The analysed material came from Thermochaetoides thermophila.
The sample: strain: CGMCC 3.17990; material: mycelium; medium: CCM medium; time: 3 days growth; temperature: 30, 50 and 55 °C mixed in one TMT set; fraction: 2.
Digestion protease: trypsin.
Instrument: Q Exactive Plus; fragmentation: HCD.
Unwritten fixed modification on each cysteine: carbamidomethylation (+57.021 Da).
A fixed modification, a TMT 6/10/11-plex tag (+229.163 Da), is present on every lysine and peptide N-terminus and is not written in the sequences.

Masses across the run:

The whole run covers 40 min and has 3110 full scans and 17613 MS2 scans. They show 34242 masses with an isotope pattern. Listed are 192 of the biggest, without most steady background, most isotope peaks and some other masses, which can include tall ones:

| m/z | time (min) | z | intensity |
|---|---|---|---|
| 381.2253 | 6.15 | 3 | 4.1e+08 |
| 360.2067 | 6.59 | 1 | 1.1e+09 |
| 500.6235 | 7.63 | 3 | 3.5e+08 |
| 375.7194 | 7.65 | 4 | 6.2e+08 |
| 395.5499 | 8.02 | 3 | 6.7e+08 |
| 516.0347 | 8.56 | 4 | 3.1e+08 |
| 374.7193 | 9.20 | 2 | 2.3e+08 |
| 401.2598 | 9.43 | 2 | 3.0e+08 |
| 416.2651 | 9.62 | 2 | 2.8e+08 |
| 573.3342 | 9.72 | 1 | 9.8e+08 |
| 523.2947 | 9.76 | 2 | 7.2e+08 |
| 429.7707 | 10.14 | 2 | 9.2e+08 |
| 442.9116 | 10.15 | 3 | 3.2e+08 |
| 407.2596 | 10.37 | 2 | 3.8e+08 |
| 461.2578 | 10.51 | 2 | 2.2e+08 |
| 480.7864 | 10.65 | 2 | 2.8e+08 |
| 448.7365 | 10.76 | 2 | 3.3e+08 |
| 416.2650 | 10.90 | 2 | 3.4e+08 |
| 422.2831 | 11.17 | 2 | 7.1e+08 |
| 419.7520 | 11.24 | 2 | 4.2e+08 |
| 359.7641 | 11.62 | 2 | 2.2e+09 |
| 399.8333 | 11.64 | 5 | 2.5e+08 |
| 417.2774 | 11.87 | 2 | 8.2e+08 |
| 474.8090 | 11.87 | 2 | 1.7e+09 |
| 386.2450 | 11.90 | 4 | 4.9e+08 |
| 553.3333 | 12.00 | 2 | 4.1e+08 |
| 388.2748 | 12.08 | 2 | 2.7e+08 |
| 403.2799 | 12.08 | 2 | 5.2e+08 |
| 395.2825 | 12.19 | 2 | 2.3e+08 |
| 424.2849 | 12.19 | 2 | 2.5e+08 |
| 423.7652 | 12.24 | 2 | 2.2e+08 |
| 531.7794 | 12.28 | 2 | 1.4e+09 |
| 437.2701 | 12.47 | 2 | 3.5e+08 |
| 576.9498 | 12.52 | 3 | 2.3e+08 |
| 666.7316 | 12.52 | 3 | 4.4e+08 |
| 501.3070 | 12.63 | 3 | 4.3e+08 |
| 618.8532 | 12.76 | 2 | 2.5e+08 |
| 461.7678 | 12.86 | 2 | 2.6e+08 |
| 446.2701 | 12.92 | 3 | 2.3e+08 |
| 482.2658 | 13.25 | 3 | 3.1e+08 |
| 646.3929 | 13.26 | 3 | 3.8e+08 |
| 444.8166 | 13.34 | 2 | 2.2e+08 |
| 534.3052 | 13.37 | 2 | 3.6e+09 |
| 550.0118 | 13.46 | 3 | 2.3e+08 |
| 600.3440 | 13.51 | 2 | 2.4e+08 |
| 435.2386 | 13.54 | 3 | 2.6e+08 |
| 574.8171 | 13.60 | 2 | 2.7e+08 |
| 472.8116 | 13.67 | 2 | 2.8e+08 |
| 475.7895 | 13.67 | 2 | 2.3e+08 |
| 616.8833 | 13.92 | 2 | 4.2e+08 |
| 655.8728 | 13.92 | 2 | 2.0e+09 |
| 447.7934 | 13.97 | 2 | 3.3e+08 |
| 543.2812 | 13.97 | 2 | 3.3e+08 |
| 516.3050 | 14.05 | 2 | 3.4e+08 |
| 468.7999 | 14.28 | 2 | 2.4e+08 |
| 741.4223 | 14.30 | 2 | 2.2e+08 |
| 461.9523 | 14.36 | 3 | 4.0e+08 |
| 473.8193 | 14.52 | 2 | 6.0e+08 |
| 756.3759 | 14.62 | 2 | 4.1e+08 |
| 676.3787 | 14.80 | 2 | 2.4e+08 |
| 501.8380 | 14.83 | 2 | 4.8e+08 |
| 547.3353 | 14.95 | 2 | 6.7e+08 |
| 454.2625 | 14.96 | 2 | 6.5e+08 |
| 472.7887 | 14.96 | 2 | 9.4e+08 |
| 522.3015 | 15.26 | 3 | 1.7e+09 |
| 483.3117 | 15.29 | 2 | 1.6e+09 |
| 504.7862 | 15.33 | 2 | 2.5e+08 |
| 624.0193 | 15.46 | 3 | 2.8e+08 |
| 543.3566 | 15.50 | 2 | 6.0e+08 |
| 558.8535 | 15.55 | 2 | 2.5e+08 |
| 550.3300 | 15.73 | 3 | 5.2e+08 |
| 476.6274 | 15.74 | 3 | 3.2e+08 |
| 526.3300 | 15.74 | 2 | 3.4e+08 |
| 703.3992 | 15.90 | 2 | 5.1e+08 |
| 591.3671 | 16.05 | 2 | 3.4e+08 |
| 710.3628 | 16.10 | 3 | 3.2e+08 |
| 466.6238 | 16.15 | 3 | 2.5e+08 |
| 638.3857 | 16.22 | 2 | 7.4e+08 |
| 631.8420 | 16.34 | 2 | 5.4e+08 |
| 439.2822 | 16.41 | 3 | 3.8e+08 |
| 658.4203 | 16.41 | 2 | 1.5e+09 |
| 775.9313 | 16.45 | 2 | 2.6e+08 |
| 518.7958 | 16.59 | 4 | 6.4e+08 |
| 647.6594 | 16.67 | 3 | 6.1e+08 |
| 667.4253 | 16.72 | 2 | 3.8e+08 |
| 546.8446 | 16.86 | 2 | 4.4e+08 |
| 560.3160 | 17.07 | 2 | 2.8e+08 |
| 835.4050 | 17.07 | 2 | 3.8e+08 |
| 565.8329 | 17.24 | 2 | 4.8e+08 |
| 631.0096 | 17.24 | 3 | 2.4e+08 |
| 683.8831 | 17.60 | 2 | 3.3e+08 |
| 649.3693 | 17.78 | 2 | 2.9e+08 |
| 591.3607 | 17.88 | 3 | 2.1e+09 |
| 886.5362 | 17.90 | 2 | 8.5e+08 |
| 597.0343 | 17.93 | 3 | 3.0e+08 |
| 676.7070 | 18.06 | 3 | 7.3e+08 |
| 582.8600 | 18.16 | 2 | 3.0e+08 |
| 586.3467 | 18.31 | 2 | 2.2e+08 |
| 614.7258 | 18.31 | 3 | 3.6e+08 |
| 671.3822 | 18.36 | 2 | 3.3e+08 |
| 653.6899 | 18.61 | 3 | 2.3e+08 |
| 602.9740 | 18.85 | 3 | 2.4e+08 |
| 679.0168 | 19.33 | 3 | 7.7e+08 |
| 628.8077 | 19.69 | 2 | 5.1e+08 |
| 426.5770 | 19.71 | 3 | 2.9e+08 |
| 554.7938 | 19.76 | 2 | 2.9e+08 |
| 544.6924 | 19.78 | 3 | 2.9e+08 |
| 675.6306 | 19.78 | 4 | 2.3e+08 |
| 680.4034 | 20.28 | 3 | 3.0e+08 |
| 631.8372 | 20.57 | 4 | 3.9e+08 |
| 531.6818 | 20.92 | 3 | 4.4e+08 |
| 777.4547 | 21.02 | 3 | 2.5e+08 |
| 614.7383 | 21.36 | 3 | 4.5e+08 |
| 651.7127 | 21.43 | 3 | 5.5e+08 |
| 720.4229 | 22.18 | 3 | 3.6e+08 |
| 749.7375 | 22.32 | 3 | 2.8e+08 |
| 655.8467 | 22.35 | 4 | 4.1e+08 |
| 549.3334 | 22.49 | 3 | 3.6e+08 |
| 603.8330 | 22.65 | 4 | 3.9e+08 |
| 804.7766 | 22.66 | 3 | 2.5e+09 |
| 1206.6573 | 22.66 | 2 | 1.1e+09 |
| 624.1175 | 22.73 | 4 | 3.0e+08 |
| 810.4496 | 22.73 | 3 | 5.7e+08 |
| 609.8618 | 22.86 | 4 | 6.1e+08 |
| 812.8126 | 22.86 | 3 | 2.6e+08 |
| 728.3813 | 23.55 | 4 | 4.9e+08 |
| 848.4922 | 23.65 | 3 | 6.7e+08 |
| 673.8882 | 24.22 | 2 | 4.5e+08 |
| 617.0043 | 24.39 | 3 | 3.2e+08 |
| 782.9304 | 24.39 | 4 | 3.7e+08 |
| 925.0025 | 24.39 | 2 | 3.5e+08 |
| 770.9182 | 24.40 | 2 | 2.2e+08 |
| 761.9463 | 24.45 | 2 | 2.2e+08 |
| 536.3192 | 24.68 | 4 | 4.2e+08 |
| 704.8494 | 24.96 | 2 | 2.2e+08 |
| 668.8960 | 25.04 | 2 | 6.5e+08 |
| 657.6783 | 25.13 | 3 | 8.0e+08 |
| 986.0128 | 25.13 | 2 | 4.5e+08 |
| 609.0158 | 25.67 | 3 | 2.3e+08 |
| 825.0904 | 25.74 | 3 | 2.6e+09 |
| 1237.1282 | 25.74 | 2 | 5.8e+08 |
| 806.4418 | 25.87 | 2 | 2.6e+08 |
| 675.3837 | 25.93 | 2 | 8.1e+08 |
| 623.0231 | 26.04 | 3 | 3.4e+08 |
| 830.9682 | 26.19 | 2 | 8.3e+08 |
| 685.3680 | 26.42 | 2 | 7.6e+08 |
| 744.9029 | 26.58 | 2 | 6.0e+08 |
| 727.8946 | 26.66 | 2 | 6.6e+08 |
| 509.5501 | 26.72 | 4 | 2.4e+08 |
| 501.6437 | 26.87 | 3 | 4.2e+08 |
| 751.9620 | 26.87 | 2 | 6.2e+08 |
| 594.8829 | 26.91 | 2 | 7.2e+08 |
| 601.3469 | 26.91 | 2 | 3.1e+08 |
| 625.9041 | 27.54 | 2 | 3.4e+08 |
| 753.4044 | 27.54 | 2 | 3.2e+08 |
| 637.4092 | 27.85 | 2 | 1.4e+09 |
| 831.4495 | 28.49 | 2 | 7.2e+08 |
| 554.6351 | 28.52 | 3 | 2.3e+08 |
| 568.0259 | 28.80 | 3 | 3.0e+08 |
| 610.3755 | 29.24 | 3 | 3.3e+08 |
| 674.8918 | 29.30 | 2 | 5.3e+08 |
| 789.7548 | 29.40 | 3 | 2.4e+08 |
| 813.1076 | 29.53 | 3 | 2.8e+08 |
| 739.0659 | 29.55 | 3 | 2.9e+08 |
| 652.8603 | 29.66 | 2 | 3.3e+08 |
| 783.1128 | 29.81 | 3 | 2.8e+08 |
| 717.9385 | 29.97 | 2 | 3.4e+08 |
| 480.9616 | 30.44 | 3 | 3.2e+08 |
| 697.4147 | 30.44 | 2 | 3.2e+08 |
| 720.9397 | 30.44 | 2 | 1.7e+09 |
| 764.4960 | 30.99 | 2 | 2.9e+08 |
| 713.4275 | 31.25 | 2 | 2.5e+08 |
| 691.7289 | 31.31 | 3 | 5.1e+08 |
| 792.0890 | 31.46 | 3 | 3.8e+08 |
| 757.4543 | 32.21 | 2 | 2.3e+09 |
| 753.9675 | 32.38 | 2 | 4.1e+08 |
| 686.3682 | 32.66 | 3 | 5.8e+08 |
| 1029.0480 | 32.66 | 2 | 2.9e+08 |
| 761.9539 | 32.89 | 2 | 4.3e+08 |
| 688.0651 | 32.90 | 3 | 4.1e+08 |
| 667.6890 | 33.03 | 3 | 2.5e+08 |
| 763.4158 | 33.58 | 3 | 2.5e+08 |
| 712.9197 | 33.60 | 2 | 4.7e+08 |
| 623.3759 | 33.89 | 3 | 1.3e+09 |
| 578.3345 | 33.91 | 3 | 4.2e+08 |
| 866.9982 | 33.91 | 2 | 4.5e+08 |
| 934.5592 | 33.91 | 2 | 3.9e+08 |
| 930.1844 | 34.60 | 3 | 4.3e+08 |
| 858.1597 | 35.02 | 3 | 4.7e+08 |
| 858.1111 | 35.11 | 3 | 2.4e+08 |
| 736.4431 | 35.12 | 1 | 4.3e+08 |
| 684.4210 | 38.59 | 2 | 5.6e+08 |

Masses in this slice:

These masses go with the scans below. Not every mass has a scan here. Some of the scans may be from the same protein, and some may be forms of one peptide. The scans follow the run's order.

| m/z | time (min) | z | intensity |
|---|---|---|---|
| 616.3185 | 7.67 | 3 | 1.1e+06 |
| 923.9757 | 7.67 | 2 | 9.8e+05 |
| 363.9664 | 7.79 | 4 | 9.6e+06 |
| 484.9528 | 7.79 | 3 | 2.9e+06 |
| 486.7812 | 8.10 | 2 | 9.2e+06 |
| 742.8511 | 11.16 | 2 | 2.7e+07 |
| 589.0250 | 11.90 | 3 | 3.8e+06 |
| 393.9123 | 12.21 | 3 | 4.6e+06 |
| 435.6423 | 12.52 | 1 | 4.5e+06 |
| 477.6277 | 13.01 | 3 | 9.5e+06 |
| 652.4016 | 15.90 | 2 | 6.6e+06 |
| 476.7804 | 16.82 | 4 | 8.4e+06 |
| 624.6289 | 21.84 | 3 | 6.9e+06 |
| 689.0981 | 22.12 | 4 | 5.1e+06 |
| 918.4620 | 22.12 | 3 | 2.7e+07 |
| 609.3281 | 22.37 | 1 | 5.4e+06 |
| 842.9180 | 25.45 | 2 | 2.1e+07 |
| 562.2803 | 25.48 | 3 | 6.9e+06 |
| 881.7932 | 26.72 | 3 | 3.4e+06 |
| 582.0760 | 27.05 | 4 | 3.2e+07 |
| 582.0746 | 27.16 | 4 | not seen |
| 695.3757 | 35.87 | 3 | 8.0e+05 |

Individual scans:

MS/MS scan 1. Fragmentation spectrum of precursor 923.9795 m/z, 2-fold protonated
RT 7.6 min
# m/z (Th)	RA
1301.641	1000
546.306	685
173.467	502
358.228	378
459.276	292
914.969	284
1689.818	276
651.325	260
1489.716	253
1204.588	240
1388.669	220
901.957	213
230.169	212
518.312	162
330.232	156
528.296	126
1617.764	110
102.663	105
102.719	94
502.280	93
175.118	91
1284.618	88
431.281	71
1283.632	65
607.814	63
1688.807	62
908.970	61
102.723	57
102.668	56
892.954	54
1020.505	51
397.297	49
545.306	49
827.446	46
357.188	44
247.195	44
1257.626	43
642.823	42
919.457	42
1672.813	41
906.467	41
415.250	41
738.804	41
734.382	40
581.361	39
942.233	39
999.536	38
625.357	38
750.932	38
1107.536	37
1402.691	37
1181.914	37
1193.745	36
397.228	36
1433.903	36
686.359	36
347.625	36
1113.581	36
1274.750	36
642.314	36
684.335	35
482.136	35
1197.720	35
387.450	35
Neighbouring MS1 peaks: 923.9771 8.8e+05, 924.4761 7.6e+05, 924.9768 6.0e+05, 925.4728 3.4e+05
Top candidate: QTSPPSTANTSTAAQR, probability 90%
Peak assignments:
b11	1301.641
b3	546.306
b1	358.228
b2	459.276
parent-H2O^2+	914.969
y13^2+	651.325
y15	1489.716
y12	1204.588
y14	1388.669
intact tag	230.169
a3	518.312
a1	330.232
b3-H2O	528.296
y1	175.118
b11-NH3	1284.618
a2	431.281
b11-H2O	1283.632
y10	1020.505
b6	827.446
y3-NH3	357.188
y9	919.457
b15	1672.813
y7	734.382
b8	999.536
b4-H2O	625.357
y11	1107.536
b12	1402.691
b9	1113.581
y13-H2O^2+	642.314

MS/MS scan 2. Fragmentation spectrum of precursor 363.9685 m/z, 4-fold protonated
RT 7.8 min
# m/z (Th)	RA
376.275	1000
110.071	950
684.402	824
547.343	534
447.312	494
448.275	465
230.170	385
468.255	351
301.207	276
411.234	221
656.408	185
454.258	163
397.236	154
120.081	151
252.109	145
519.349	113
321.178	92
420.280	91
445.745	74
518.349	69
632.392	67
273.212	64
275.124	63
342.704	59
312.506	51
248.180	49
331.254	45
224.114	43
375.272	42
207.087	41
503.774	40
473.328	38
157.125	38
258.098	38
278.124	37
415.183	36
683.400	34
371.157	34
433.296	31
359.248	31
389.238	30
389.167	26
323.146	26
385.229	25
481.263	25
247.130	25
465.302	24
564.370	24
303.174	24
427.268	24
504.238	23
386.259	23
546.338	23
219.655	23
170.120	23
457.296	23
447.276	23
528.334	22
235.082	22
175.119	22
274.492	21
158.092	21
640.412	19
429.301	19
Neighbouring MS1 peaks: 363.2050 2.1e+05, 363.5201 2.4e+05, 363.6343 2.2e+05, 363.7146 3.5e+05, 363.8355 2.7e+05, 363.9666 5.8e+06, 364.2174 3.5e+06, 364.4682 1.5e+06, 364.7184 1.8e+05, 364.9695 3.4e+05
Top candidate: AFVHHNAAK, probability 99%
Peak assignments:
y1	376.275
imm. H	110.071
b4	684.402
b3	547.343
y2	447.312
b2	448.275
intact tag	230.170
b6^2+	468.255
b1	301.207
b5^2+	411.234
a4	656.408
imm. F	120.081
internal HN	252.109
a3	519.349
a2	420.280
y3	518.349
y4	632.392
a1	273.212
internal HH	275.124
b4^2+	342.704
b6^3+	312.506
internal HN-CO	224.114
b7^2+	503.774
y1-NH3	359.248
internal HHN	389.167
internal HNA	323.146
y5^2+	385.229
internal HH-CO	247.130
b5^3+	274.492
y2-H2O	429.301

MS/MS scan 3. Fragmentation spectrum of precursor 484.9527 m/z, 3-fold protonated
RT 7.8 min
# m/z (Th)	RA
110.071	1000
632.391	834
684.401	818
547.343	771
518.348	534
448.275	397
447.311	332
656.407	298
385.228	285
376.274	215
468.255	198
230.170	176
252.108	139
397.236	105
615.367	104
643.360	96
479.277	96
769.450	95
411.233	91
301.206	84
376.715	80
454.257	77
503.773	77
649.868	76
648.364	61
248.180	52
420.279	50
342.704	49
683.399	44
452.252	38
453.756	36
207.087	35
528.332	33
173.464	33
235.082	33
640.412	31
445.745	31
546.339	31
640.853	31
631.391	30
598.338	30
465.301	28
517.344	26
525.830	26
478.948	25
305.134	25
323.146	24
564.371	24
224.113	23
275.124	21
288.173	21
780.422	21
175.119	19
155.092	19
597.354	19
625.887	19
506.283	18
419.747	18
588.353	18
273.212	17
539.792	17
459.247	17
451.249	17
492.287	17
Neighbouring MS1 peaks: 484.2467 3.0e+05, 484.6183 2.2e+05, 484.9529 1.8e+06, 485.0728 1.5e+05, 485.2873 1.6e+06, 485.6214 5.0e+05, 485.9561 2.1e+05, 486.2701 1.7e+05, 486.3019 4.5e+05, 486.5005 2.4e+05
The same neutral mass as scan 2, in a different charge state and at about the same time. Shared peaks include that scan's b5^2+, b6^2+, b7^2+, y1, y2, y3, y4 and y5^2+.
Top candidate: AFVHHNAAK, probability 99%
Peak assignments:
imm. H	110.071
y4	632.391
b4	684.401
b3	547.343
y3	518.348
b2	448.275
y2	447.311
a4	656.407
y5^2+	385.228
y1	376.274
b6^2+	468.255
intact tag	230.170
internal HN	252.108
y4-NH3	615.367
parent-NH3^3+	479.277
y5	769.450
b5^2+	411.233
b1	301.206
y5-NH3^2+	376.715
b7^2+	503.773
a2	420.279
b4^2+	342.704
y6^2+	453.756
parent-H2O^3+	478.948
internal HNA	323.146
internal HN-CO	224.113
internal HH	275.124
a1	273.212
b6-H2O^2+	459.247

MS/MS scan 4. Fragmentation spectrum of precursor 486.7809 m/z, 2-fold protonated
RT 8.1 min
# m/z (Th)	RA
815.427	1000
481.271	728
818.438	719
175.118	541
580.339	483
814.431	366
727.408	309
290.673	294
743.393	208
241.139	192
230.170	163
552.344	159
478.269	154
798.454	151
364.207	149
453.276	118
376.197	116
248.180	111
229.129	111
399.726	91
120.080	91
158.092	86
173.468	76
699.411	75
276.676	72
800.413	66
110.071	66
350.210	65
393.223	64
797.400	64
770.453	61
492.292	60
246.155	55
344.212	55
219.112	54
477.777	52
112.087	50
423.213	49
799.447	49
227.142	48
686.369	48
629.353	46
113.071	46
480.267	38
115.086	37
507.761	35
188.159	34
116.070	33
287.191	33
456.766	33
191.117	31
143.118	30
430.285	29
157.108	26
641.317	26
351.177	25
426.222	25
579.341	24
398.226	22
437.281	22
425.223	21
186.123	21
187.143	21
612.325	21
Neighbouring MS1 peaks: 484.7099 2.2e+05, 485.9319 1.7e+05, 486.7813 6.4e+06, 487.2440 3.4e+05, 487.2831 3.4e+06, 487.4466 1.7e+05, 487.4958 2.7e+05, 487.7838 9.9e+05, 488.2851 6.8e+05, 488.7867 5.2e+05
Top candidate: GGHVFAR, probability 99%
Peak assignments:
b3	481.271
y1	175.118
b4	580.339
b5	727.408
b4^2+	290.673
intact tag	230.170
a4	552.344
parent-NH3^2+	478.269
b5^2+	364.207
a3	453.276
y3-NH3	376.197
y2-NH3	229.129
b6^2+	399.726
imm. F	120.080
y1-NH3	158.092
a5	699.411
imm. H	110.071
y3	393.223
y4	492.292
y2	246.155
b2	344.212
internal FA	219.112
parent-H2O^2+	477.777
imm. R-NH3	112.087
y6	686.369
y5	629.353
b1	287.191
internal FA-CO	191.117
y1-H2O	157.108
y5-NH3	612.325

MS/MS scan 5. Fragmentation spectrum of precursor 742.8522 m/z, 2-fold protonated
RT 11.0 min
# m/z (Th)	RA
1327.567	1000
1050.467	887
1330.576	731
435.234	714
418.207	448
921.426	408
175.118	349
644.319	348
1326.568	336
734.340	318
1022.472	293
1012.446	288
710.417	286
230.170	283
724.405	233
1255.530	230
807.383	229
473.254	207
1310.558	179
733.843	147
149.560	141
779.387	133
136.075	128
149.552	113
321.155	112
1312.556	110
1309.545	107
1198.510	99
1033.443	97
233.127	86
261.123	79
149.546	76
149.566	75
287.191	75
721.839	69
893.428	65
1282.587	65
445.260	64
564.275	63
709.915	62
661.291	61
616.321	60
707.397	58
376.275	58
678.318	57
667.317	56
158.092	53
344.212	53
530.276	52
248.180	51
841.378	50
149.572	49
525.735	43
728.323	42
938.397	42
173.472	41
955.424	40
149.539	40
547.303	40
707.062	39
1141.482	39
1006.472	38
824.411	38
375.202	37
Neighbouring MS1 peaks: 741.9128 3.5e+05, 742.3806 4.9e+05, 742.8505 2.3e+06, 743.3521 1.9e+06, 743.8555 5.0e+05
Top candidate: GGEGNYNEPYR, probability 99%
Peak assignments:
b8	1050.467
y3	435.234
y3-NH3	418.207
b7	921.426
y1	175.118
b5	644.319
parent-NH3^2+	734.340
a8	1022.472
y8	1012.446
intact tag	230.170
b6	807.383
b3	473.254
parent-H2O^2+	733.843
a6	779.387
imm. Y	136.075
y2-NH3	321.155
y10	1198.510
b8-NH3	1033.443
internal PY-CO	233.127
internal PY	261.123
b1	287.191
a7	893.428
a3	445.260
y4	564.275
y5-NH3	661.291
a5	616.321
y5	678.318
y1-NH3	158.092
b2	344.212
b4	530.276
y6	841.378
y7-NH3	938.397
y7	955.424
y9	1141.482

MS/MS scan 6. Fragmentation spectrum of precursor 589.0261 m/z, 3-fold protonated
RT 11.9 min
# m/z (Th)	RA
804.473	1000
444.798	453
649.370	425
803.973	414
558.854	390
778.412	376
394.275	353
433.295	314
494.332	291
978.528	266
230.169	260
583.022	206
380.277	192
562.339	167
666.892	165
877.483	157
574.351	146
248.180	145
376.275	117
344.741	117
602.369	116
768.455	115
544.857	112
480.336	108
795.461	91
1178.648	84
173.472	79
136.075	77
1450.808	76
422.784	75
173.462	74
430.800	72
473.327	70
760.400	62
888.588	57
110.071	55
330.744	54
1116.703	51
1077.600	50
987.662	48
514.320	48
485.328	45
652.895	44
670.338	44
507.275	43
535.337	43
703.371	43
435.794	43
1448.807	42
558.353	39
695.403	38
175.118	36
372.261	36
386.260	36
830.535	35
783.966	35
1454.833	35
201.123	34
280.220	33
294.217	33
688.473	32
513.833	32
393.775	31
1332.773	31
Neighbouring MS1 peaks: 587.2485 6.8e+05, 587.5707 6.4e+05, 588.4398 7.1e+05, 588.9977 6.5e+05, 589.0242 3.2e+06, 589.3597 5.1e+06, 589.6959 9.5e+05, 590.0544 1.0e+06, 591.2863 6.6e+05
Top candidate: KTVTVESEGK, probability 99%
Peak assignments:
b4^2+	444.798
y4	649.370
b6^2+	558.854
y5	778.412
b3^2+	394.275
y2	433.295
b5^2+	494.332
y7	978.528
intact tag	230.169
parent-H2O^3+	583.022
y3	562.339
b8^2+	666.892
y6	877.483
y1	376.275
b2^2+	344.741
b7^2+	602.369
y9	1178.648
y5-H2O	760.400
b4	888.588
b6	1116.703
y8	1077.600
b5	987.662
b5-H2O^2+	485.328
b4-H2O^2+	435.794
b9^2+	695.403
internal TV	201.123
b1^2+	294.217
b2	688.473
b8	1332.773

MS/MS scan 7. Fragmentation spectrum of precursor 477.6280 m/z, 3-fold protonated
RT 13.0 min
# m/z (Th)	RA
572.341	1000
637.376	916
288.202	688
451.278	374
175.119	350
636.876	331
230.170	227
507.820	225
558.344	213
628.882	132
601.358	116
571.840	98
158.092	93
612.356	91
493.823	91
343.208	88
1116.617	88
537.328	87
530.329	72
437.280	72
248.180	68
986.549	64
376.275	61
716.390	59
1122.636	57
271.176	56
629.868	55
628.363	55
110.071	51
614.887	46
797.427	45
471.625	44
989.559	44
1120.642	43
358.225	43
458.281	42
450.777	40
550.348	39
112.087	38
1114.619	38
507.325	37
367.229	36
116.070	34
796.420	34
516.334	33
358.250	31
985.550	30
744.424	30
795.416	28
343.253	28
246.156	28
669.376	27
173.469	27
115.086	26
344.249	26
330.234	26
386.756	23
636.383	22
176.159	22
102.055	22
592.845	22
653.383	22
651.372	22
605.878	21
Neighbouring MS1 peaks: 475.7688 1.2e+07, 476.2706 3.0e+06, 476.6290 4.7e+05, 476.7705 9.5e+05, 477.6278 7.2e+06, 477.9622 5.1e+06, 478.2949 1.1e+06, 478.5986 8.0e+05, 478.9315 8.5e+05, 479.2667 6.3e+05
Top candidate: QKGEIELR, probability 99%
Peak assignments:
b6^2+	572.341
y2	288.202
b4^2+	451.278
y1	175.119
intact tag	230.170
b5^2+	507.820
b7^2+	628.882
y1-NH3	158.092
y7^2+	537.328
y4	530.329
y6	716.390
y2-NH3	271.176
parent-H2O^3+	471.625
b1	358.225
imm. R-NH3	112.087
b2^2+	358.250
a1	330.234
b3^2+	386.756
imm. E	102.055

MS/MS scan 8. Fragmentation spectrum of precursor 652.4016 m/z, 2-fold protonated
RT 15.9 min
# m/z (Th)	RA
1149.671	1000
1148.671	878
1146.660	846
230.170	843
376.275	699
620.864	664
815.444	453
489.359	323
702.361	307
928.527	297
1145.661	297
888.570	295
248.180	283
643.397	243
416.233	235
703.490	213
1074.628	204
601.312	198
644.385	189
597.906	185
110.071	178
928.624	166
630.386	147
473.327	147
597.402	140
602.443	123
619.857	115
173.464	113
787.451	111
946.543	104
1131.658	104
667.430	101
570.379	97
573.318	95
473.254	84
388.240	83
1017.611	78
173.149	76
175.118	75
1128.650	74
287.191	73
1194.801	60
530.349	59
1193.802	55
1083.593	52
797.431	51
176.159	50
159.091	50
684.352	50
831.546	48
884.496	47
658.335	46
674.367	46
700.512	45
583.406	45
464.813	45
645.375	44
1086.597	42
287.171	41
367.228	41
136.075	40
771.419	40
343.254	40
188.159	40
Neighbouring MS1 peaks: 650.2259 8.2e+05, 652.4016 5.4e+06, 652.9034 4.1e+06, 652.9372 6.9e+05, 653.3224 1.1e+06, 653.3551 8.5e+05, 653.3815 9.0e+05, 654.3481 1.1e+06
Top candidate: GEGQTILK, probability 99%
Peak assignments:
intact tag	230.170
y1	376.275
b6	815.444
y2	489.359
b5	702.361
b7	928.527
y6	888.570
parent-H2O^2+	643.397
b2	416.233
y4	703.490
b4	601.312
y3	602.443
a6	787.451
a4	573.318
b3	473.254
a2	388.240
y7	1017.611
b1	287.191
b6-H2O	797.431
b5-H2O	684.352
y5	831.546
a5	674.367

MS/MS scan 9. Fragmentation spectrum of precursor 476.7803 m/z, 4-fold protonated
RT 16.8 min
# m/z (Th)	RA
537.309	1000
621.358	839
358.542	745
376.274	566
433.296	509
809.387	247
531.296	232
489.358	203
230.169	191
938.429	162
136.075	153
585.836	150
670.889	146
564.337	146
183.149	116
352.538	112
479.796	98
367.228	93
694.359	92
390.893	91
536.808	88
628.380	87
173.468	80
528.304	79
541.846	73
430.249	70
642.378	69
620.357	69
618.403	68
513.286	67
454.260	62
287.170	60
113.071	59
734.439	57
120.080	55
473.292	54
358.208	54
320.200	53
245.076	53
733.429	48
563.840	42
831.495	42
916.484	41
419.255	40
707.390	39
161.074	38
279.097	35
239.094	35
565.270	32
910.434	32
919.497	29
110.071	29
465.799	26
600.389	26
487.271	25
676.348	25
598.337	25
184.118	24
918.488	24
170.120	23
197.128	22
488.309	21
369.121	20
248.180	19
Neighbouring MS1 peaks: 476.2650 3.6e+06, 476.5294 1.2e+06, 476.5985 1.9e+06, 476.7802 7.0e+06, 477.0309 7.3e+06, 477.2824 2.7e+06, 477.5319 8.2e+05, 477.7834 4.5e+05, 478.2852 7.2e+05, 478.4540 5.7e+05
Top candidate: HSFKDPIGMGK, probability 99%
Peak assignments:
b5^2+	537.309
y4	621.358
b5^3+	358.542
y1	376.274
y2	433.296
intact tag	230.169
b6^2+	585.836
b8^2+	670.889
y3	564.337
b4^2+	479.796
b1	367.228
b6^3+	390.893
b5-H2O^2+	528.304
b7^2+	642.378
internal FKD	620.357
b2	454.260
y5	734.439
imm. F	120.080
internal KD	473.292
b4^3+	320.200
y6	831.495
internal SFKD	707.390
imm. H	110.071
b1^2+	184.118

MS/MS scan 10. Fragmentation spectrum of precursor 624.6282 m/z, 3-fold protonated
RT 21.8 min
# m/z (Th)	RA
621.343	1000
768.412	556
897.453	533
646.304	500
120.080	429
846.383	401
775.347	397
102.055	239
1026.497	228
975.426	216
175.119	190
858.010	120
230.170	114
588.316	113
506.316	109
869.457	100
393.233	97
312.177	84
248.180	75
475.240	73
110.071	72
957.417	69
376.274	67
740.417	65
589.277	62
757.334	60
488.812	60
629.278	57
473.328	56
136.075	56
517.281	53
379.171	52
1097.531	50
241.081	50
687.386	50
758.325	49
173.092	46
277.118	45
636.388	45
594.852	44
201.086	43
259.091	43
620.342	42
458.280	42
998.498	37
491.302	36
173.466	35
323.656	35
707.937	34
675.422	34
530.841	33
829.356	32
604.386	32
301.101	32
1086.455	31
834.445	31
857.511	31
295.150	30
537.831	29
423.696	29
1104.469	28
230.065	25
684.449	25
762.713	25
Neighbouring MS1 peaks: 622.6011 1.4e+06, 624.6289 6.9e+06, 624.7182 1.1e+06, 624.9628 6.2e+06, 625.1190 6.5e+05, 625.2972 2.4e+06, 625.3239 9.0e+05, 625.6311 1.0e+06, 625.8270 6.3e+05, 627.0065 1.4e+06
Top candidate: YLDFEEAEGNYHR, probability 99%
Peak assignments:
b3	621.343
b4	768.412
b5	897.453
y5	646.304
imm. F	120.080
y7	846.383
y6	775.347
imm. E	102.055
b6	1026.497
y8	975.426
y1	175.119
intact tag	230.170
b2	506.316
a5	869.457
b1	393.233
y2	312.177
y3	475.240
imm. H	110.071
y8-H2O	957.417
a4	740.417
y4	589.277
y6-H2O	757.334
y5-NH3	629.278
imm. Y	136.075
y6-H2O^2+	379.171
b7	1097.531
internal EE-H2O	241.081
y6-NH3	758.325
internal EA-CO	173.092
internal FE	277.118
internal EA	201.086
internal EE	259.091
a6	998.498
y5^2+	323.656
y7-NH3	829.356
y9-H2O	1086.455
y7^2+	423.696
y9	1104.469

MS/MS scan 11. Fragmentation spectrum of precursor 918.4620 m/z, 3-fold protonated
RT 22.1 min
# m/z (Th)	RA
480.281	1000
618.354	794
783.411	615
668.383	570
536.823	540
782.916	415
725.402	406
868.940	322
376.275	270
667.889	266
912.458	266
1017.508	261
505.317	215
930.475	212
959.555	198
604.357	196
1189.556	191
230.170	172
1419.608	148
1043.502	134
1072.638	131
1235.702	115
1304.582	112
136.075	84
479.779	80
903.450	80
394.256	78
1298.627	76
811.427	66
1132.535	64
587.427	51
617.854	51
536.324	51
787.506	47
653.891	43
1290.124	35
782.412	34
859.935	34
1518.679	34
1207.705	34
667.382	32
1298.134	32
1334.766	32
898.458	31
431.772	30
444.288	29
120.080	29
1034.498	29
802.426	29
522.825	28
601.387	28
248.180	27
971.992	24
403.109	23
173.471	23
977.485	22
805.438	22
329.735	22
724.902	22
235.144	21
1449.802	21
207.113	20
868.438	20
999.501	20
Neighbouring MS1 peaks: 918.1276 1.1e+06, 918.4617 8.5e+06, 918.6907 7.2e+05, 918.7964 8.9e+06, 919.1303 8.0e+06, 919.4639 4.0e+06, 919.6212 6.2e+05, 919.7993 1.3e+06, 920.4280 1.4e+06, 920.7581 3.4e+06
Top candidate: KAEGDLYVDDGDSFDYEK, probability 99%
Peak assignments:
b5^2+	480.281
b7^2+	618.354
y4	783.411
y3	668.383
b6^2+	536.823
b10^2+	782.916
b9^2+	725.402
b12^2+	868.940
y1	376.275
b8^2+	667.889
b13^2+	912.458
y6	1017.508
y2	505.317
y5	930.475
b5	959.555
y8	1189.556
intact tag	230.170
y10	1419.608
b15^2+	1043.502
b6	1072.638
b7	1235.702
y9	1304.582
imm. Y	136.075
b13-H2O^2+	903.450
b3^2+	394.256
b11^2+	811.427
y7	1132.535
b1	587.427
b3	787.506
b12-H2O^2+	859.935
y11	1518.679
a7	1207.705
b8	1334.766
imm. F	120.080
b15-H2O^2+	1034.498
b11-H2O^2+	802.426
internal DDGD	403.109
b14-NH3^2+	977.485
b2^2+	329.735
b9	1449.802
y6-H2O	999.501

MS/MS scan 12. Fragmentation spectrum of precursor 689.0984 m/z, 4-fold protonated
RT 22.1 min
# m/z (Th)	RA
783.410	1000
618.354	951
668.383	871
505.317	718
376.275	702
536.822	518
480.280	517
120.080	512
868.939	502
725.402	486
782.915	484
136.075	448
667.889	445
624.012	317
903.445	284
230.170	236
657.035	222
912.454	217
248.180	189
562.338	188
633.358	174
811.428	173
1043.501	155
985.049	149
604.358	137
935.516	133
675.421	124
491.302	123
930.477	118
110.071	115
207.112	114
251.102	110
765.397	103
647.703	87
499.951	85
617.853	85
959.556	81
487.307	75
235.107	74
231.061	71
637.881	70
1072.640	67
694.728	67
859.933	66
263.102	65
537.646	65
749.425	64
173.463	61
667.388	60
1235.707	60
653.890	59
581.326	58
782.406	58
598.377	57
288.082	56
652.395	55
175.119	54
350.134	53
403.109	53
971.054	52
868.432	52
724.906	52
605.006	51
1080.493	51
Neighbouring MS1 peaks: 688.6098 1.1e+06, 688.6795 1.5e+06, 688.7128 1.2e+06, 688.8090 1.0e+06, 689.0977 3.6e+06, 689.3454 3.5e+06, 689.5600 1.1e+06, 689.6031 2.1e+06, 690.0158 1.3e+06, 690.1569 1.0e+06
The same neutral mass as scan 11, at another charge and at about the same time. Recurring here: that scan's b12^2+, b13^2+, b15^2+, y1, y2, y3, y4 and y5.
Top candidate: KAEGDLYVDDGDSFDYEK, probability 99%
Peak assignments:
y4	783.410
b7^2+	618.354
y3	668.383
y2	505.317
y1	376.275
b6^2+	536.822
b5^2+	480.280
imm. F	120.080
b12^2+	868.939
b9^2+	725.402
b10^2+	782.915
imm. Y	136.075
b8^2+	667.889
b13-H2O^2+	903.445
intact tag	230.170
b13^2+	912.454
b11^2+	811.428
b15^2+	1043.501
y5	930.477
internal SF-CO	207.112
y4-H2O	765.397
b5	959.556
y2-H2O	487.307
internal SF	235.107
internal DD	231.061
b6	1072.640
b12-H2O^2+	859.933
internal FD	263.102
b7	1235.707
internal DDG	288.082
internal DSF	350.134
internal DDGD	403.109

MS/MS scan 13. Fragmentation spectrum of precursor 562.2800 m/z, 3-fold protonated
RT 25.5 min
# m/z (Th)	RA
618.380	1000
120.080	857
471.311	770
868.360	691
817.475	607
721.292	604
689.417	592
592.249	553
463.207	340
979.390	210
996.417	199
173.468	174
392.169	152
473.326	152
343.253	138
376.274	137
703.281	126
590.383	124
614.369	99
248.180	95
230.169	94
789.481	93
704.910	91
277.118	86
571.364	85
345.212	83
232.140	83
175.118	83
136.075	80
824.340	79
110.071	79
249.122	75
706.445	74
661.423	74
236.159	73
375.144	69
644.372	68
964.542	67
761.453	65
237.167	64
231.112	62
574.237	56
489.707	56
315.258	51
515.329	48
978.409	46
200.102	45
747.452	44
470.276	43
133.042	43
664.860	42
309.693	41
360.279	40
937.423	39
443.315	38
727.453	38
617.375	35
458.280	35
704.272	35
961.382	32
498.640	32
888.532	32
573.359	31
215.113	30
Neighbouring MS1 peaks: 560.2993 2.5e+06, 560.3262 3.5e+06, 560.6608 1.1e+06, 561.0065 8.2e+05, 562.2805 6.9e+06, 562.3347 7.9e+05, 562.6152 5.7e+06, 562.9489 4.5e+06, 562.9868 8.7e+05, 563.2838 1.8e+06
Top candidate: IQFAQFEEACGR, probability 99%
Peak assignments:
b3	618.380
imm. F	120.080
b2	471.311
y7	868.360
b5	817.475
y6	721.292
b4	689.417
y5	592.249
y4	463.207
y8-NH3	979.390
y8	996.417
y3	392.169
b1	343.253
y6-H2O	703.281
a3	590.383
intact tag	230.169
a5	789.481
internal FE	277.118
y2	232.140
y1	175.118
internal FE-CO	249.122
a4	661.423
y3-NH3	375.144
b6	964.542
y5-H2O	574.237
y8-H2O^2+	489.707
a1	315.258
y8-H2O	978.409
internal AQ	200.102
imm. C(cam)	133.042
a2	443.315
y6-NH3	704.272
y2-NH3	215.113

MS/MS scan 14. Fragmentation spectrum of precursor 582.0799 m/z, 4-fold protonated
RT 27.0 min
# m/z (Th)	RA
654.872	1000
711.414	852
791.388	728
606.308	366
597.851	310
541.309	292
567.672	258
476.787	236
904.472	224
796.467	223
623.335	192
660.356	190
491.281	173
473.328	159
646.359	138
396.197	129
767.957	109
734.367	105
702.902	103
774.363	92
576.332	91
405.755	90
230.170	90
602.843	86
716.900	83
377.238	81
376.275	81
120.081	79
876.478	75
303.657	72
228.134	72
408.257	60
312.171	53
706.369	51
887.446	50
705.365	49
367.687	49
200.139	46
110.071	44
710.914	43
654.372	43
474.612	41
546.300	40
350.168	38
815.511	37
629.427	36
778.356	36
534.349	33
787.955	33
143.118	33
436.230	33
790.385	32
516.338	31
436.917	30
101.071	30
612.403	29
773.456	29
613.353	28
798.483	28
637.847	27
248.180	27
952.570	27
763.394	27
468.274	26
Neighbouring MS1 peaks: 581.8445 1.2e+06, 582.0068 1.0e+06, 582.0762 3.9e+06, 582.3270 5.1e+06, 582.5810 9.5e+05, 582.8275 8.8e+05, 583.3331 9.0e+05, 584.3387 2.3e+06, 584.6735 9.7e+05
Top candidate: FNDQGLLNIEHWRPK, probability 90%
Peak assignments:
y8^2+	654.872
y9^2+	711.414
b5	791.388
b3	606.308
y7^2+	597.851
y6^2+	541.309
y5^2+	476.787
b6	904.472
y11^2+	796.467
b2	491.281
y2	473.328
y8-NH3^2+	646.359
y10^2+	767.957
b4	734.367
y9-NH3^2+	702.902
b5-NH3	774.363
intact tag	230.170
b1	377.238
y1	376.275
imm. F	120.081
a6	876.478
internal LN	228.134
y4^2+	408.257
a4	706.369
b6-NH3	887.446
internal LN-CO	200.139
imm. H	110.071
y9^3+	474.612
y4	815.511
y3	629.427
y11-NH3^2+	787.955
y8^3+	436.917
imm. Q	101.071
y3-NH3	612.403
y4-NH3	798.483
y5	952.570
a5	763.394
y5-NH3^2+	468.274

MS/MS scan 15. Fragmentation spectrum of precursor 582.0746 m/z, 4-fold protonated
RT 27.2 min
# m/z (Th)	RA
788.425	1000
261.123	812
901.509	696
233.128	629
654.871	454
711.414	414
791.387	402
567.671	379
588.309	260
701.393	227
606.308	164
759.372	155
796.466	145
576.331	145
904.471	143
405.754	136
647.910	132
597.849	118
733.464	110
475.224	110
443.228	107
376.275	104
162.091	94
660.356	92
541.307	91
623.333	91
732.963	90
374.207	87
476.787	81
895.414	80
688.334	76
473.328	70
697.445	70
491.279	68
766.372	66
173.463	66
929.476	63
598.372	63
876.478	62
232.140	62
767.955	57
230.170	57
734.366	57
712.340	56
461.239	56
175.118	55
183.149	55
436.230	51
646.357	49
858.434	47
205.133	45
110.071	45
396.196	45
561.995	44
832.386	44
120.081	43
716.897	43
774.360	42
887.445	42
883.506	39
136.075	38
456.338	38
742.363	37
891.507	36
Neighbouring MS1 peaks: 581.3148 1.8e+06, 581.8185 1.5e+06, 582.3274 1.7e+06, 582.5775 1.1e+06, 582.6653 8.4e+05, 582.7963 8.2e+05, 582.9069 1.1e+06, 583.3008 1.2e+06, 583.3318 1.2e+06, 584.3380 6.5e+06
The same precursor as scan 14 and at about the same time. The peaks in common include scan 14's y2, y5^2+, y6^2+, y7^2+, y8^2+, y9^2+, y10^2+ and y11^2+.
Top candidate: FNDQGLLNIEHWRPK, probability 99%
Peak assignments:
y8^2+	654.871
y9^2+	711.414
b5	791.387
b3	606.308
y11^2+	796.466
b6	904.471
y7^2+	597.849
y1	376.275
y6^2+	541.307
y5^2+	476.787
y2	473.328
b2	491.279
a6	876.478
y10^2+	767.955
intact tag	230.170
b4	734.366
y8-NH3^2+	646.357
imm. H	110.071
imm. F	120.081
b5-NH3	774.360
b6-NH3	887.445

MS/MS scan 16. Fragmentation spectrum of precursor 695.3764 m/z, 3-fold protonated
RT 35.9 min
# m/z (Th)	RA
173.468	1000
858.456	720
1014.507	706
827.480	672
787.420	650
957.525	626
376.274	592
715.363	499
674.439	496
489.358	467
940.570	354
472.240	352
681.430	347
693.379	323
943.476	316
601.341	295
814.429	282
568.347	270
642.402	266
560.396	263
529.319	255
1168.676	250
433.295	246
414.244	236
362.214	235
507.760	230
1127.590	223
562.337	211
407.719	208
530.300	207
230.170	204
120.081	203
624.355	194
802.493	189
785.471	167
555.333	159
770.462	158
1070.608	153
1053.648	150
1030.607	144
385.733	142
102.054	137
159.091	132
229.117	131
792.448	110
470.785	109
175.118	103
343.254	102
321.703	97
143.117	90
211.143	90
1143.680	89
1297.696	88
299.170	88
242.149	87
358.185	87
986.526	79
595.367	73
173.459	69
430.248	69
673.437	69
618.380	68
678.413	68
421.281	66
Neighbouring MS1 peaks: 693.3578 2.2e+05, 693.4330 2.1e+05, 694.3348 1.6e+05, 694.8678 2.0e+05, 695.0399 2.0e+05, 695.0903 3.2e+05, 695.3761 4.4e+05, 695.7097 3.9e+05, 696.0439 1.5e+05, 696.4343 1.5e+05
Top candidate: LPDCVEAIVAWANLQR, probability 99%
Peak assignments:
y7	858.456
b7	1014.507
y6	787.420
y8	957.525
b4	715.363
b6	943.476
y5	601.341
b5	814.429
b8	1127.590
y4	530.300
intact tag	230.170
b3	555.333
y9	1070.608
imm. E	102.054
imm. W	159.091
y1	175.118
b1	343.254
b10	1297.696
internal ANL	299.170

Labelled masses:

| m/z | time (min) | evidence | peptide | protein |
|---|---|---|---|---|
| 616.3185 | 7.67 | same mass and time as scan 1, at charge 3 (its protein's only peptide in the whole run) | QTSPPSTANTSTAAQR | BHLH domain-containing protein (G0S0U6) (rests on one peptide) |
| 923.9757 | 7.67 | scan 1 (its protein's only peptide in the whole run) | QTSPPSTANTSTAAQR | BHLH domain-containing protein (G0S0U6) (rests on one peptide) |
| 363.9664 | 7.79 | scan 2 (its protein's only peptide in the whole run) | AFVHHNAAK | Queuine tRNA-ribosyltransferase catalytic subunit 1 (G0S897) (rests on one peptide) |
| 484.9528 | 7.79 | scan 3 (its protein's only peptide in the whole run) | AFVHHNAAK | Queuine tRNA-ribosyltransferase catalytic subunit 1 (G0S897) (rests on one peptide) |
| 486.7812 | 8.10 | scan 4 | GGHVFAR | alpha-glucosidase (G0SG42) |
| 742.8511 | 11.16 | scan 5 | GGEGNYNEPYR | alpha-glucosidase (G0SG42) |
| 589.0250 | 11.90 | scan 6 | KTVTVESEGK | alpha-glucosidase (G0SG42) |
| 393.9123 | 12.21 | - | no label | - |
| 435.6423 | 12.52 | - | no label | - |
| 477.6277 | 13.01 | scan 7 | QKGEIELR | alpha-glucosidase (G0SG42) |
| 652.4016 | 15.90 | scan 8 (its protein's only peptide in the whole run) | GEGQTILK | DNA mismatch repair protein msh2-like protein (G0S2B1) (rests on one peptide) |
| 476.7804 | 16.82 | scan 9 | HSFKDPIGMGK | alpha-glucosidase (G0SG42) |
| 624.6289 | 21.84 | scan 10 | YLDFEEAEGNYHR | Pre-mRNA-processing factor 39 (G0SBM8) |
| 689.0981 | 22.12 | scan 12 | KAEGDLYVDDGDSFDYEK | alpha-glucosidase (G0SG42) |
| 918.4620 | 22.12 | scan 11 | KAEGDLYVDDGDSFDYEK | alpha-glucosidase (G0SG42) |
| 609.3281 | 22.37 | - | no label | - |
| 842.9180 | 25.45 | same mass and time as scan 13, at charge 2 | IQFAQFEEACGR | Pre-mRNA-processing factor 39 (G0SBM8) |
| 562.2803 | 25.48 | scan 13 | IQFAQFEEACGR | Pre-mRNA-processing factor 39 (G0SBM8) |
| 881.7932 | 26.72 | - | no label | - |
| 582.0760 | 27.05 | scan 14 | FNDQGLLNIEHWRPK | alpha-glucosidase (G0SG42) |
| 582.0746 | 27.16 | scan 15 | FNDQGLLNIEHWRPK | alpha-glucosidase (G0SG42) |
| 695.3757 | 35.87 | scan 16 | LPDCVEAIVAWANLQR | Pre-mRNA-processing factor 39 (G0SBM8) |

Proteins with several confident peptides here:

- Scans 4, 5, 6, 7, 9, 11, 12, 14 and 15: 7 peptides of alpha-glucosidase (CTHT_0064960, G0SG42, Chaetomium thermophilum). These scans cover residues 118-125, 196-210, 288-298, 458-468, 823-829, 856-873 and 931-940 of its 977 residues.
- Scans 10, 13 and 16: 3 peptides of Pre-mRNA-processing factor 39 (CTHT_0054140, G0SBM8, Chaetomium thermophilum). These scans cover residues 282-294, 351-362 and 377-392 of its 586 residues.